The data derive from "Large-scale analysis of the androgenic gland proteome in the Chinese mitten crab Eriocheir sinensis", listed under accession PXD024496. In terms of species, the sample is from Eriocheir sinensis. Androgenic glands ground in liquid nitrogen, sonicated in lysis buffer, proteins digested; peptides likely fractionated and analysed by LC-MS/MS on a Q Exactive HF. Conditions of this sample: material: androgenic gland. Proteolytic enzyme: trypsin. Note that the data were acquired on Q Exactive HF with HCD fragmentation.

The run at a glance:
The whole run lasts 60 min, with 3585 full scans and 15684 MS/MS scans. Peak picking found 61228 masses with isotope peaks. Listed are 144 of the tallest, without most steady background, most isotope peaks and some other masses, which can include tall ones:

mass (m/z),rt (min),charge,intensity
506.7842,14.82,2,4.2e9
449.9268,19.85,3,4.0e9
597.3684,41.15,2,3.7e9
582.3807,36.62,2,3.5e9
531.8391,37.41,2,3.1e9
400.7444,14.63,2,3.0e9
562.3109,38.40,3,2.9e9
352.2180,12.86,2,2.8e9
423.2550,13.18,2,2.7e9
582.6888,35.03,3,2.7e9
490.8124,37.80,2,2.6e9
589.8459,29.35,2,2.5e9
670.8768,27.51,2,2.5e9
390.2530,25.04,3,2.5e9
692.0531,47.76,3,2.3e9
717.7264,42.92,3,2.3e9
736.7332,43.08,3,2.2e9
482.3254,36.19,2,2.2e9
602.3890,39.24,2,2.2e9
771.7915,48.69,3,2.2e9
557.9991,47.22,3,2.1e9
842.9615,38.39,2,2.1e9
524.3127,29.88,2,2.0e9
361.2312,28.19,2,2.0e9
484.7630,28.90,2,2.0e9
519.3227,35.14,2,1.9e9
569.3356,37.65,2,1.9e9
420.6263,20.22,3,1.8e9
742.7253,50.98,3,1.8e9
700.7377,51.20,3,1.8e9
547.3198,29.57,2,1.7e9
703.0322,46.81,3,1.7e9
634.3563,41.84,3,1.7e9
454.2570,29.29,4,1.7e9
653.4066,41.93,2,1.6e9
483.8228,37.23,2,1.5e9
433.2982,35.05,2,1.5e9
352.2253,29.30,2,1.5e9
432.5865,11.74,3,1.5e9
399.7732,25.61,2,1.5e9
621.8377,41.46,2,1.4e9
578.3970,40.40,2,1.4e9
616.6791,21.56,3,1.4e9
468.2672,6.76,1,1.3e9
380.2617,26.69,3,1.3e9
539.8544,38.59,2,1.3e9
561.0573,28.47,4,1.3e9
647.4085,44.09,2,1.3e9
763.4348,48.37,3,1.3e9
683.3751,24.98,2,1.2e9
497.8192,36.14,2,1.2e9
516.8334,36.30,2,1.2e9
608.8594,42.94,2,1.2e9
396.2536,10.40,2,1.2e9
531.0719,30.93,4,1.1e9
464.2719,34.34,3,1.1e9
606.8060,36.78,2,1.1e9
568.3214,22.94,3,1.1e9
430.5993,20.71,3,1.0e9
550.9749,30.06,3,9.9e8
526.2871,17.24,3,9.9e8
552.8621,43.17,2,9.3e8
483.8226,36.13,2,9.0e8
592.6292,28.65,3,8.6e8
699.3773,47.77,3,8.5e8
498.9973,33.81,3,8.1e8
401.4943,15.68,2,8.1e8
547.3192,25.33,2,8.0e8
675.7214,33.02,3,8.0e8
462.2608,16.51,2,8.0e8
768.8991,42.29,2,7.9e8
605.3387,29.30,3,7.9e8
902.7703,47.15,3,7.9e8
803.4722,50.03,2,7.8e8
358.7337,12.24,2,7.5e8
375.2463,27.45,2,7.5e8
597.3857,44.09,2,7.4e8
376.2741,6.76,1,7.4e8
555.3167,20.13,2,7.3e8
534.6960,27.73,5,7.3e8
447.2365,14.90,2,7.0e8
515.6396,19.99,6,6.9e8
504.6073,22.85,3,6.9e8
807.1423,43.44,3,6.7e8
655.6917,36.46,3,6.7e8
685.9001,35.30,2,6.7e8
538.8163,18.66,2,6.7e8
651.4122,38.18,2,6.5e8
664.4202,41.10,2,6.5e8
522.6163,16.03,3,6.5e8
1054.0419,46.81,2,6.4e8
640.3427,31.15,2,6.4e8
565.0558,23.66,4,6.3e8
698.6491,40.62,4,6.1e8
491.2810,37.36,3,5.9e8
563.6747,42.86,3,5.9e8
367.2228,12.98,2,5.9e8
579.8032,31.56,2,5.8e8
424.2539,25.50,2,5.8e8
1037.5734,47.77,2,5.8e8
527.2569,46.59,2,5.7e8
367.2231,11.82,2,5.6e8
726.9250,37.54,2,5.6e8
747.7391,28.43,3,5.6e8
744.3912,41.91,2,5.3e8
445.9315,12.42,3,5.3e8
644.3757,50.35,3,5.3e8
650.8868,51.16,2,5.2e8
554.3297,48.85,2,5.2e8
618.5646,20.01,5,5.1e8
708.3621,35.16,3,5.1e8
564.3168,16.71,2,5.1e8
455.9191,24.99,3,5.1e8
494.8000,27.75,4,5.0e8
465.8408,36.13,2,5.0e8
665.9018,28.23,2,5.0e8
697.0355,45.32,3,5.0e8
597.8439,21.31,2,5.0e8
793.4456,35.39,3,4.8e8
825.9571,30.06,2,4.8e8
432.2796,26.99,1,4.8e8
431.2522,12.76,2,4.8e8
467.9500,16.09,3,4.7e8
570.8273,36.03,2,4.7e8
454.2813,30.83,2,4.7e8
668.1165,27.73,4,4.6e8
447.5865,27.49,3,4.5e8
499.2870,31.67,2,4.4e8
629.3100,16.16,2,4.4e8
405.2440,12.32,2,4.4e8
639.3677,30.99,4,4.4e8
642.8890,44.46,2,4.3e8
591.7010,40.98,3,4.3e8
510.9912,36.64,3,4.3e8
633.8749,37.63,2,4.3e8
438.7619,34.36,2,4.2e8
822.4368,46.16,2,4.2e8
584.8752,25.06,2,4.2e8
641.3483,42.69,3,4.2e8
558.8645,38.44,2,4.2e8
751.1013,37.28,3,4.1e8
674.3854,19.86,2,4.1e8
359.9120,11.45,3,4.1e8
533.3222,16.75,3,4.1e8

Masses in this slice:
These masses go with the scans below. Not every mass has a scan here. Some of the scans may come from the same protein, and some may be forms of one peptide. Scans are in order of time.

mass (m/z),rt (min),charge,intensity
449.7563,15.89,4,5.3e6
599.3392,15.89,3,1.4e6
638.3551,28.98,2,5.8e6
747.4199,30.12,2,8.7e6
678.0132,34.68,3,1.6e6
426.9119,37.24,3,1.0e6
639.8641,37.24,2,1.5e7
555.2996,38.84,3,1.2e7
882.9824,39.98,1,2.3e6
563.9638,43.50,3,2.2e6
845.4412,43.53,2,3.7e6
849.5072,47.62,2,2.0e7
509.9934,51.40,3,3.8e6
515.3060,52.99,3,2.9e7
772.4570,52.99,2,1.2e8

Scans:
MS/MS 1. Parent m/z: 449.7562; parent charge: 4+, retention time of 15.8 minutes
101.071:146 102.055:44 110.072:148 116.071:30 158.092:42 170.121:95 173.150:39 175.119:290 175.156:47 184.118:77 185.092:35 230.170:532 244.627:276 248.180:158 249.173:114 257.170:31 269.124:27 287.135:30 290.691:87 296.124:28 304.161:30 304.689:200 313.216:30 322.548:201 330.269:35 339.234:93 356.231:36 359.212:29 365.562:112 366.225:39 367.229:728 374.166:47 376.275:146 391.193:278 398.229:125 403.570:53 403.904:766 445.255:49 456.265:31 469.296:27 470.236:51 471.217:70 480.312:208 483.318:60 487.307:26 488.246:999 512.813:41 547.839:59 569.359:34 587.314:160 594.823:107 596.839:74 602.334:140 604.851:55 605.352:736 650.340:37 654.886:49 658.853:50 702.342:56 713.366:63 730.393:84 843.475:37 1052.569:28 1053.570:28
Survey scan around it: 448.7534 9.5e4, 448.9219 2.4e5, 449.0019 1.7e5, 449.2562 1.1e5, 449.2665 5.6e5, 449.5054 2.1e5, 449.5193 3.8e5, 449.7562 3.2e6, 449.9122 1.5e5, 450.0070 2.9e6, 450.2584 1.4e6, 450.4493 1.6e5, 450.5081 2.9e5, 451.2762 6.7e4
Match: [+229.1629]-HIQK[+229.1629]EDVPSER
ID confidence: 0.99
Source protein: Alpha-S1-casein (CSN1S1, P02662, Bos taurus), a common contaminant
Fragment matches: [(101.071, "immonium Q"), (102.055, "immonium E"), (110.072, "immonium H"), (158.092, "y1-NH3"), (175.119, "y1"), (184.118, "b1++"), (185.092, "internal-PS"), (230.170, "intact tag"), (244.627, "y4++"), (287.135, "y2-NH3"), (304.161, "y2"), (304.689, "b3++"), (322.548, "b4+++"), (339.234, "a1"), (365.562, "b5+++"), (367.229, "b1"), (374.166, "y3-NH3"), (391.193, "y3"), (403.904, "b6+++"), (445.255, "parent-H2O++++"), (469.296, "internal-K[+229.1629]E-H2O"), (470.236, "y4-H2O"), (471.217, "y4-NH3"), (480.312, "b2"), (483.318, "b4++"), (487.307, "internal-K[+229.1629]E"), (488.246, "y4"), (547.839, "b5++"), (587.314, "y5"), (594.823, "y8++"), (596.839, "b6-NH3++"), (602.334, "internal-K[+229.1629]ED"), (605.352, "b6++"), (650.340, "y9-NH3++"), (654.886, "b7++"), (658.853, "y9++"), (702.342, "y6"), (730.393, "internal-QK[+229.1629]ED")]

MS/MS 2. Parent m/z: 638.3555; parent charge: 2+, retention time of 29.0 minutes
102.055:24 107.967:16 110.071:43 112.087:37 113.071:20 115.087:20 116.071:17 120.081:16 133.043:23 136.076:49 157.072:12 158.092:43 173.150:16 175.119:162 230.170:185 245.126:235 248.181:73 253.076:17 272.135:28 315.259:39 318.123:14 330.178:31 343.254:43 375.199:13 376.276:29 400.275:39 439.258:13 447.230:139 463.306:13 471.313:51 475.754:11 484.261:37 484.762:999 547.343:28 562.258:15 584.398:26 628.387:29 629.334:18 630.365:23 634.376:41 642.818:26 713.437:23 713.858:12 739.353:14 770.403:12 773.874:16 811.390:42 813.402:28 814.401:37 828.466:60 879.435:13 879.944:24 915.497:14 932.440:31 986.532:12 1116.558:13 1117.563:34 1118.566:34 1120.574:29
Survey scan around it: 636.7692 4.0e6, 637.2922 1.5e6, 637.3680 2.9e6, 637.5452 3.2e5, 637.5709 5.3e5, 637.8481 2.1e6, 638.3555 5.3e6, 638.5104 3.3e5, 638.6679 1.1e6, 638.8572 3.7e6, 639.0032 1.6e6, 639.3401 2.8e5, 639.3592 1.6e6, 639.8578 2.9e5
Match: [+229.1629]-LGAIEDSANR at M+1
ID confidence: 0.90
Source protein: Heat shock protein 83 (HSP90, A0AAF0YZZ3, Eriocheir sinensis)
Fragment matches: [(102.055, "immonium E"), (112.087, "immonium R-NH3"), (158.092, "y1-NH3"), (175.119, "y1"), (230.170, "intact tag"), (272.135, "y2-NH3"), (315.259, "a1"), (343.254, "b1"), (400.275, "b2"), (447.230, "y4"), (471.313, "b3"), (562.258, "y5"), (584.398, "b4"), (629.334, "parent-NH3++"), (713.437, "b5"), (828.466, "b6"), (915.497, "b7"), (932.440, "y9"), (986.532, "b8")]

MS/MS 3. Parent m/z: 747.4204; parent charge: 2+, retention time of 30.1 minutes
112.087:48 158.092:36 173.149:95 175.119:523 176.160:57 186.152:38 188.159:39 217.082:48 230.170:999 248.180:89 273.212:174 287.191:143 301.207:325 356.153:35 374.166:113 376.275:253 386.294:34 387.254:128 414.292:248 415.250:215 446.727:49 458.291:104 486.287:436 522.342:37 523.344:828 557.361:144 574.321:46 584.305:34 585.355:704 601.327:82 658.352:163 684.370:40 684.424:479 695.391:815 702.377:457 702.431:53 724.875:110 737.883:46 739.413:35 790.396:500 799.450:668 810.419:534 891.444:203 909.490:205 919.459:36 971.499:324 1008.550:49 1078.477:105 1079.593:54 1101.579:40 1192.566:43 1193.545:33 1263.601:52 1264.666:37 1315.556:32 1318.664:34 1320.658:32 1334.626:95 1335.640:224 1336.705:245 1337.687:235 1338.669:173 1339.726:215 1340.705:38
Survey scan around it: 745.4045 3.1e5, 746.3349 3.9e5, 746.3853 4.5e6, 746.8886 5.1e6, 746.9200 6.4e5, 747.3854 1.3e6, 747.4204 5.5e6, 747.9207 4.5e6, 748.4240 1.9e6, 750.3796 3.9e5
Match: [+229.1629]-GQAVVN[+0.9840]GDFK[+229.1629]
ID confidence: 0.99
Source protein: thioredoxin-dependent peroxiredoxin (Prx3, A0A7G3S466, Eriocheir sinensis)
Fragment matches: [(230.170, "intact tag"), (287.191, "b1"), (376.275, "y1"), (387.254, "a2"), (415.250, "b2"), (458.291, "a3"), (486.287, "b3"), (523.344, "y2"), (557.361, "a4"), (585.355, "b4"), (684.424, "b5"), (695.391, "y4"), (799.450, "b6"), (810.419, "y5"), (909.490, "y6"), (971.499, "b8"), (1008.550, "y7"), (1079.593, "y8")]

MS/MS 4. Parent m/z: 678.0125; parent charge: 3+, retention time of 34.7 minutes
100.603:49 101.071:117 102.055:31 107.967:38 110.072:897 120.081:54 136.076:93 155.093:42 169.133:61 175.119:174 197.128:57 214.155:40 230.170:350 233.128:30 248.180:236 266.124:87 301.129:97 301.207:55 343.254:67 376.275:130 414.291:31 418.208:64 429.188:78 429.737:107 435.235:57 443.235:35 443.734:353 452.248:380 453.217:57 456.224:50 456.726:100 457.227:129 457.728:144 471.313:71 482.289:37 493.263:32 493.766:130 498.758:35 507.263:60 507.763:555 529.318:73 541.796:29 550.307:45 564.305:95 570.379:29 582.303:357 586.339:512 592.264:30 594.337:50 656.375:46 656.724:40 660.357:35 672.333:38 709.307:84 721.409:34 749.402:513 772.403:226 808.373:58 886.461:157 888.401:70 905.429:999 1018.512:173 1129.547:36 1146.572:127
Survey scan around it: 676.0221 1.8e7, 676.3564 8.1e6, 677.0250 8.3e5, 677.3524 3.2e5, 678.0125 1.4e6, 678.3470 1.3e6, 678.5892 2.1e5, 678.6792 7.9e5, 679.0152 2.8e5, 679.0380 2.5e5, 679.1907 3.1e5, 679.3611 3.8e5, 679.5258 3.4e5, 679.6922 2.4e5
Match: [+229.1629]-LGAN[+0.9840]YHQIPVNC[+57.0215]PYR
ID confidence: 0.99
Source protein: Catalase (I6LKQ4, Eriocheir sinensis)
Fragment matches: [(101.071, "immonium Q"), (110.072, "immonium H"), (136.076, "immonium Y"), (169.133, "internal-PV-CO"), (175.119, "y1"), (197.128, "internal-PV"), (230.170, "intact tag"), (266.124, "internal-HQ"), (301.129, "internal-YH"), (343.254, "b1"), (418.208, "y3-NH3"), (429.188, "internal-YHQ"), (435.235, "y3"), (443.734, "b6++"), (453.217, "y7++"), (471.313, "b3"), (498.758, "b7-H2O++"), (507.763, "b7++"), (564.305, "b8++"), (586.339, "b4"), (672.333, "parent-NH3+++"), (709.307, "y5"), (721.409, "a5"), (749.402, "b5"), (808.373, "y6"), (886.461, "b6"), (888.401, "y7-NH3"), (905.429, "y7"), (1018.512, "y8"), (1129.547, "y9-NH3"), (1146.572, "y9")]

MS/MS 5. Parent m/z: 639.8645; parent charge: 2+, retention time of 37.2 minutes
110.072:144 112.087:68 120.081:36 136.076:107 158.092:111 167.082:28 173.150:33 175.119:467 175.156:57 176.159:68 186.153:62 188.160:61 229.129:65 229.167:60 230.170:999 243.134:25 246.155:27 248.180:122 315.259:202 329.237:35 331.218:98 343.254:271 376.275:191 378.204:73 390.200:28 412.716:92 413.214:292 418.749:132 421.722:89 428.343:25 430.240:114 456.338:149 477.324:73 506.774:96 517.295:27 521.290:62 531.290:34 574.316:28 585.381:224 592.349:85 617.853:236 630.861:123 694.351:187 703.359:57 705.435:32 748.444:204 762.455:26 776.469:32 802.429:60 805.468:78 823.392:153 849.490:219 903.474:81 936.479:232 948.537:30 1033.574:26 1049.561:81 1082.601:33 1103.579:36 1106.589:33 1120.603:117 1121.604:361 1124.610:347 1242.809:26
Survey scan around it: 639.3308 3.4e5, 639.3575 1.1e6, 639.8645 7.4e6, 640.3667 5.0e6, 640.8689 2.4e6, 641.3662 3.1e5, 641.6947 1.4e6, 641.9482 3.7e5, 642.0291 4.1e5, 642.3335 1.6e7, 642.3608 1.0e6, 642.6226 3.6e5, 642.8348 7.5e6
Match: [+229.1629]-LLEYTPSAR
ID confidence: 0.99
Source protein: Glycogen synthase kinase 3 (A0A1L6KTE0, Eriocheir sinensis)
Fragment matches: [(112.087, "immonium R-NH3"), (136.076, "immonium Y"), (158.092, "y1-NH3"), (175.119, "y1"), (229.129, "y2-NH3"), (230.170, "intact tag"), (243.134, "internal-LE"), (246.155, "y2"), (315.259, "a1"), (343.254, "b1"), (413.214, "y4-NH3"), (428.343, "a2"), (430.240, "y4"), (456.338, "b2"), (531.290, "y5"), (585.381, "b3"), (630.861, "parent-H2O++"), (694.351, "y6"), (748.444, "b4"), (823.392, "y7"), (849.490, "b5"), (936.479, "y8"), (1033.574, "b7")]

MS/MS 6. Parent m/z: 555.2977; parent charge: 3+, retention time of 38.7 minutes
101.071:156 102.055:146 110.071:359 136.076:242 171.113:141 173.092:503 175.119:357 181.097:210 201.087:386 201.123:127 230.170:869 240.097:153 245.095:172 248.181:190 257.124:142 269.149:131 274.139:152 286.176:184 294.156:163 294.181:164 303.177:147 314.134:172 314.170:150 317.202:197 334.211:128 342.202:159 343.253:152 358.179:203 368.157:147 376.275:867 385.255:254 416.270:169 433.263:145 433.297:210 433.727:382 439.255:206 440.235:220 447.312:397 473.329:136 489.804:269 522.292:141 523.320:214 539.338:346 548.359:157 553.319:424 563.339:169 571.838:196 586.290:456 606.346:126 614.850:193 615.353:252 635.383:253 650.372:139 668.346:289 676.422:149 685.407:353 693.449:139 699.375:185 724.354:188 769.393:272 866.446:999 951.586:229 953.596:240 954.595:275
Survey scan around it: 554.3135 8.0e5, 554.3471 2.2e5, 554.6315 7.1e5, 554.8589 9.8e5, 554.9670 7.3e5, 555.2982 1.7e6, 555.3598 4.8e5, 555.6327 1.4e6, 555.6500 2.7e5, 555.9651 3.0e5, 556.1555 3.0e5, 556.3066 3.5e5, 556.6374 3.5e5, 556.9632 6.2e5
Match: M[+15.9949]PILDIVPTDIHQR
ID confidence: 0.98
Source protein: Fructose-1,6-bisphosphatase isozyme 2 (A0A140CZC6, Eriocheir sinensis)
Fragment matches: [(101.071, "immonium Q"), (110.071, "immonium H"), (175.119, "y1"), (181.097, "b2-CH4SO"), (245.095, "b2"), (294.181, "b3-CH4SO"), (303.177, "y2"), (314.134, "internal-PTD"), (342.202, "internal-ILD"), (358.179, "b3"), (433.727, "y7++"), (439.255, "internal-PILD"), (440.235, "y3"), (522.292, "b5-CH4SO"), (553.319, "y4"), (586.290, "b5"), (668.346, "y5"), (699.375, "b6"), (769.393, "y6"), (866.446, "y7")]

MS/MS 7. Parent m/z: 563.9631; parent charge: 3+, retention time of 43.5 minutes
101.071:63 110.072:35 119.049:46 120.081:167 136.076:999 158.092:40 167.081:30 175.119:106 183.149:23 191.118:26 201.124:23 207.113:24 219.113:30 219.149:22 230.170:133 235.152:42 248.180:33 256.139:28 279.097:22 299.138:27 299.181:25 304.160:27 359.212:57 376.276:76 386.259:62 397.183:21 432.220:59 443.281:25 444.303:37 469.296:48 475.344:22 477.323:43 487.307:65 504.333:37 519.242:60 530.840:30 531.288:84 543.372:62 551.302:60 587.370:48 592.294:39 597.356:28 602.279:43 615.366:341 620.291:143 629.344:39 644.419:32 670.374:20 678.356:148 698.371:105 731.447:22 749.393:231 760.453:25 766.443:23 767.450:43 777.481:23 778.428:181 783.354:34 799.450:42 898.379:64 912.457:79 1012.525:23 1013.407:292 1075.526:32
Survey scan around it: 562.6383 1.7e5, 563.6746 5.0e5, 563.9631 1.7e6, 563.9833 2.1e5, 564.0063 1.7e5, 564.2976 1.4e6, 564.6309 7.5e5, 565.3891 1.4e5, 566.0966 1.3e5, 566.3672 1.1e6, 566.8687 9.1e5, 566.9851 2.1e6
Match: [+229.1629]-GVTQYYAFVQER
ID confidence: 0.99
Source protein: RNA helicase (A0A0D3L497, Eriocheir sinensis)
Fragment matches: [(101.071, "immonium Q"), (120.081, "immonium F"), (136.076, "immonium Y"), (158.092, "y1-NH3"), (175.119, "y1"), (191.118, "internal-AF-CO"), (201.124, "internal-VT"), (219.113, "internal-AF"), (230.170, "intact tag"), (304.160, "y2"), (386.259, "b2"), (432.220, "y3"), (469.296, "b3-H2O"), (487.307, "b3"), (531.288, "y4"), (587.370, "a4"), (597.356, "b4-H2O"), (615.366, "b4"), (678.356, "y5"), (749.393, "y6"), (778.428, "b5"), (912.457, "y7"), (1012.525, "b7"), (1075.526, "y8")]

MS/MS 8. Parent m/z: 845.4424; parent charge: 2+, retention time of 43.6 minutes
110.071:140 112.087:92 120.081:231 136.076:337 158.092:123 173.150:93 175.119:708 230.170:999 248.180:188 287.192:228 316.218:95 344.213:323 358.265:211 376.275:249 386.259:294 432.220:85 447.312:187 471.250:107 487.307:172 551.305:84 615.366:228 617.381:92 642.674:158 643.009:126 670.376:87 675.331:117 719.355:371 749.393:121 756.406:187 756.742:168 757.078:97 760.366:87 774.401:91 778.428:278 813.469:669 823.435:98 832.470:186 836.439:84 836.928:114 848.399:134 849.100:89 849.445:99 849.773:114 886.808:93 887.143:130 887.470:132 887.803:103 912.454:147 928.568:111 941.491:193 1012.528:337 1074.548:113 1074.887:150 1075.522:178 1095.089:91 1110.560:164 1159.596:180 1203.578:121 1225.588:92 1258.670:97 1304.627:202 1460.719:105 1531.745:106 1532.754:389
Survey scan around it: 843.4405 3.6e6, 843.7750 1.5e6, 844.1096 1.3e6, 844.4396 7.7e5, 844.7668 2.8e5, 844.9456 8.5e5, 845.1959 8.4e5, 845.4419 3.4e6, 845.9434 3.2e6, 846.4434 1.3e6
Same neutral mass as scan 7, at another charge and at about the same time. Shared peaks include scan 7's b4, b5, b7, y1, y3, y6, y7 and y8.
Match: [+229.1629]-GVTQYYAFVQER
ID confidence: 0.99
Source protein: RNA helicase (A0A0D3L497, Eriocheir sinensis)
Fragment matches: [(112.087, "immonium R-NH3"), (120.081, "immonium F"), (136.076, "immonium Y"), (158.092, "y1-NH3"), (175.119, "y1"), (230.170, "intact tag"), (287.192, "b1"), (358.265, "a2"), (386.259, "b2"), (432.220, "y3"), (487.307, "b3"), (615.366, "b4"), (749.393, "y6"), (778.428, "b5"), (836.439, "parent-H2O++"), (836.928, "parent-NH3++"), (912.454, "y7"), (941.491, "b6"), (1012.528, "b7"), (1075.522, "y8"), (1159.596, "b8"), (1203.578, "y9"), (1258.670, "b9"), (1304.627, "y10")]

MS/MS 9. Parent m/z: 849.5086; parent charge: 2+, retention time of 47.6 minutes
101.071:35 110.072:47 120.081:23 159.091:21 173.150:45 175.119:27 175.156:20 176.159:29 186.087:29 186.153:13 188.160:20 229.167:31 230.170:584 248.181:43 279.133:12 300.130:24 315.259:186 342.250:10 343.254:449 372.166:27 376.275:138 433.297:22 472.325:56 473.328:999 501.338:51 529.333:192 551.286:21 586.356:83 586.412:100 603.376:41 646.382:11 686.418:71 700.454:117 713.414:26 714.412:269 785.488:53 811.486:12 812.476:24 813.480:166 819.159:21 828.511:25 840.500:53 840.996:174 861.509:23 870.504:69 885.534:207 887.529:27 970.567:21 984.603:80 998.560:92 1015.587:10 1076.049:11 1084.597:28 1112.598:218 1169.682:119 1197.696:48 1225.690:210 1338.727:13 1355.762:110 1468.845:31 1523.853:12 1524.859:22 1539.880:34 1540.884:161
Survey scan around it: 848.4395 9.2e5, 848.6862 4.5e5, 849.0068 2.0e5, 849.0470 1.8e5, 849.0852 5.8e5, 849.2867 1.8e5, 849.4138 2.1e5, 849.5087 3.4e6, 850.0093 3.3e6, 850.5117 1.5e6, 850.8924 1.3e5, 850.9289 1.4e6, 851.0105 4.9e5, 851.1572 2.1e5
Match: no confident match

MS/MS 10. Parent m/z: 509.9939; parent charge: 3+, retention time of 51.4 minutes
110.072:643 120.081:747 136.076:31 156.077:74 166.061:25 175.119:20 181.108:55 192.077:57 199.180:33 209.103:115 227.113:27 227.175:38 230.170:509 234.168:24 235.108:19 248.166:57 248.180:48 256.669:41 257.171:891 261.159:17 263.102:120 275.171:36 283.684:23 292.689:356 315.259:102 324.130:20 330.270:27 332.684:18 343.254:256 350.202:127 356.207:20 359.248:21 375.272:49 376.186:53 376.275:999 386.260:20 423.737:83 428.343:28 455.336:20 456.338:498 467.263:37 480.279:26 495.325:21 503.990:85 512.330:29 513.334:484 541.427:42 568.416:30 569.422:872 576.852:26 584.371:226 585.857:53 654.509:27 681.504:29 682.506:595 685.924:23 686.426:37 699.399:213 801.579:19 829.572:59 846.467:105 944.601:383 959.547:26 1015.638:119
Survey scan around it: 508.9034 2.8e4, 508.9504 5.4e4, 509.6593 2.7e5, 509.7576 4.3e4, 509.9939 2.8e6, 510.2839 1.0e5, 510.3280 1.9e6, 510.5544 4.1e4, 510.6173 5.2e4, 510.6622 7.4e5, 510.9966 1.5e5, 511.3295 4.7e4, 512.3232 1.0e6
Match: [+229.1629]-LLILTC[+57.0215]LVAVAL
ID confidence: 0.25
Competing matches: another sequence or form (prob. 0.75)
Source protein: Alpha-S1-casein (CSN1S1, P02662, Bos taurus), a common contaminant, if the peptide is right
Fragment matches: [(230.170, "intact tag"), (315.259, "a1"), (343.254, "b1"), (428.343, "a2"), (456.338, "b2"), (503.990, "parent-H2O+++"), (541.427, "a3"), (569.422, "b3"), (654.509, "a4"), (682.506, "b4"), (846.467, "y8")]

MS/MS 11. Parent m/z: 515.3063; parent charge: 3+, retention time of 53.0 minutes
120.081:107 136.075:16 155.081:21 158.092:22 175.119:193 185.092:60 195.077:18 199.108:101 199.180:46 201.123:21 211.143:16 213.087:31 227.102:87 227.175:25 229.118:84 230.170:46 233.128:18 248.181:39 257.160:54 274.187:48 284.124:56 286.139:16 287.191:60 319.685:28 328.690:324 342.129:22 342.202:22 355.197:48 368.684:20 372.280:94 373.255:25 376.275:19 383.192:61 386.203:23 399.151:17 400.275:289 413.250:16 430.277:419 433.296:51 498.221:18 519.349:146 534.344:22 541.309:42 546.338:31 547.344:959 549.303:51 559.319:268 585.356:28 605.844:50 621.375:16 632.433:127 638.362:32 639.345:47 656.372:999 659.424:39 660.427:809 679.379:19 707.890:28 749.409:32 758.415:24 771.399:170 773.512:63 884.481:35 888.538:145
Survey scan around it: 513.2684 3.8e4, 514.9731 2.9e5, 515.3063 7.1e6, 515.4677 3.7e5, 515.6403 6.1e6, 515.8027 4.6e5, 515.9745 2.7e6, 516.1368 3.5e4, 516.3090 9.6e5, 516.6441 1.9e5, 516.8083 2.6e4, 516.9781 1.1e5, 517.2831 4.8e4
Match: [+229.1629]-GLFLIDPEGVVR
ID confidence: 0.99
Source protein: thioredoxin-dependent peroxiredoxin (Prx3, A0A7G3S466, Eriocheir sinensis)
Fragment matches: [(120.081, "immonium F"), (158.092, "y1-NH3"), (175.119, "y1"), (185.092, "internal-DP-CO"), (199.108, "internal-PE-CO"), (199.180, "internal-LI-CO"), (201.123, "internal-ID-CO"), (213.087, "internal-DP"), (227.102, "internal-PE"), (227.175, "internal-LI"), (229.118, "internal-ID"), (230.170, "intact tag"), (257.160, "y2-NH3"), (274.187, "y2"), (284.124, "internal-PEG"), (286.139, "internal-EGV"), (287.191, "b1"), (319.685, "y6-H2O++"), (328.690, "y6++"), (342.129, "internal-DPE"), (342.202, "internal-LID"), (372.280, "a2"), (373.255, "y3"), (383.192, "internal-PEGV"), (386.203, "y7++"), (399.151, "internal-DPEG"), (400.275, "b2"), (413.250, "y4-NH3"), (430.277, "y4"), (519.349, "a3"), (541.309, "y5-H2O"), (547.344, "b3"), (559.319, "y5"), (632.433, "a4"), (638.362, "y6-H2O"), (639.345, "y6-NH3"), (656.372, "y6"), (660.427, "b4"), (771.399, "y7"), (773.512, "b5"), (884.481, "y8"), (888.538, "b6")]

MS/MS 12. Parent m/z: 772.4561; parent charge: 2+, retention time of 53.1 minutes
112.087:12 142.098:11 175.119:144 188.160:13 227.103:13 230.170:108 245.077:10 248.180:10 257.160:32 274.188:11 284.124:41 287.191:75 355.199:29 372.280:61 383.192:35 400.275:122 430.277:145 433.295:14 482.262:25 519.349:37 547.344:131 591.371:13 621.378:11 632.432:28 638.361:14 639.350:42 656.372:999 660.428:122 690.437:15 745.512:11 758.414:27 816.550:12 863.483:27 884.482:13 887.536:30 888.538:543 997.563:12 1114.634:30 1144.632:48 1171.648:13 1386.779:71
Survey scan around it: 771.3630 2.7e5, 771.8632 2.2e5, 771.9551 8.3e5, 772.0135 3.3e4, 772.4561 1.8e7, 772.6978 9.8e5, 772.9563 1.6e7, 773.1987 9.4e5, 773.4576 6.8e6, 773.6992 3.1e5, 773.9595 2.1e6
Same neutral mass as scan 11, in a different charge state and at about the same time. Shared peaks include that scan's b3, b4, b6, y1, y2, y4, y6 and y8.
Match: [+229.1629]-GLFLIDPEGVVR
ID confidence: 0.99
Source protein: thioredoxin-dependent peroxiredoxin (Prx3, A0A7G3S466, Eriocheir sinensis)
Fragment matches: [(112.087, "immonium R-NH3"), (175.119, "y1"), (227.103, "internal-PE"), (230.170, "intact tag"), (257.160, "y2-NH3"), (274.188, "y2"), (284.124, "internal-PEG"), (287.191, "b1"), (372.280, "a2"), (383.192, "internal-PEGV"), (400.275, "b2"), (430.277, "y4"), (482.262, "internal-PEGVV"), (519.349, "a3"), (547.344, "b3"), (632.432, "a4"), (638.361, "y6-H2O"), (639.350, "y6-NH3"), (656.372, "y6"), (660.428, "b4"), (884.482, "y8"), (888.538, "b6"), (997.563, "y9"), (1114.634, "b8"), (1144.632, "y10"), (1171.648, "b9")]

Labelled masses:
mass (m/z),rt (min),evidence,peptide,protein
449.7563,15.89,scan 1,[+229.1629]-HIQK[+229.1629]EDVPSER,"CSN1S1 of Bos taurus, a contaminant"
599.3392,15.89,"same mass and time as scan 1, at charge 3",[+229.1629]-HIQK[+229.1629]EDVPSER,"CSN1S1 of Bos taurus, a contaminant"
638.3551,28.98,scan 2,[+229.1629]-LGAIEDSANR at M+1,HSP90
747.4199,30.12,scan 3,[+229.1629]-GQAVVN[+0.9840]GDFK[+229.1629],Prx3
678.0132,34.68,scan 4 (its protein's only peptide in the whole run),[+229.1629]-LGAN[+0.9840]YHQIPVNC[+57.0215]PYR,Catalase (I6LKQ4) (rests on one peptide)
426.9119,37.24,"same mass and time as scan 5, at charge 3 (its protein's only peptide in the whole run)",[+229.1629]-LLEYTPSAR,Glycogen synthase kinase 3 (A0A1L6KTE0) (rests on one peptide)
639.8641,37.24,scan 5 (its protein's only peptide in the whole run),[+229.1629]-LLEYTPSAR,Glycogen synthase kinase 3 (A0A1L6KTE0) (rests on one peptide)
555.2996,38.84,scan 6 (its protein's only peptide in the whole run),M[+15.9949]PILDIVPTDIHQR,"Fructose-1,6-bisphosphatase isozyme 2 (A0A140CZC6) (rests on one peptide)"
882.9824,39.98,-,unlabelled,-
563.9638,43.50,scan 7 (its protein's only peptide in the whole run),[+229.1629]-GVTQYYAFVQER,RNA helicase (A0A0D3L497) (rests on one peptide)
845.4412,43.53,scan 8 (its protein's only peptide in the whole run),[+229.1629]-GVTQYYAFVQER,RNA helicase (A0A0D3L497) (rests on one peptide)
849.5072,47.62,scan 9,unlabelled,-
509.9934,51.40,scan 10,[+229.1629]-LLILTC[+57.0215]LVAVAL (only a guess),"CSN1S1 of Bos taurus, a contaminant, if the peptide is right"
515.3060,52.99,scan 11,[+229.1629]-GLFLIDPEGVVR,Prx3
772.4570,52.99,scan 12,[+229.1629]-GLFLIDPEGVVR,Prx3

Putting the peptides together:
- Scans 3, 11 and 12: 2 peptides of thioredoxin-dependent peroxiredoxin (Prx3, A0A7G3S466, Eriocheir sinensis). These scans cover residues 45-54 and 156-167 of its 226 residues.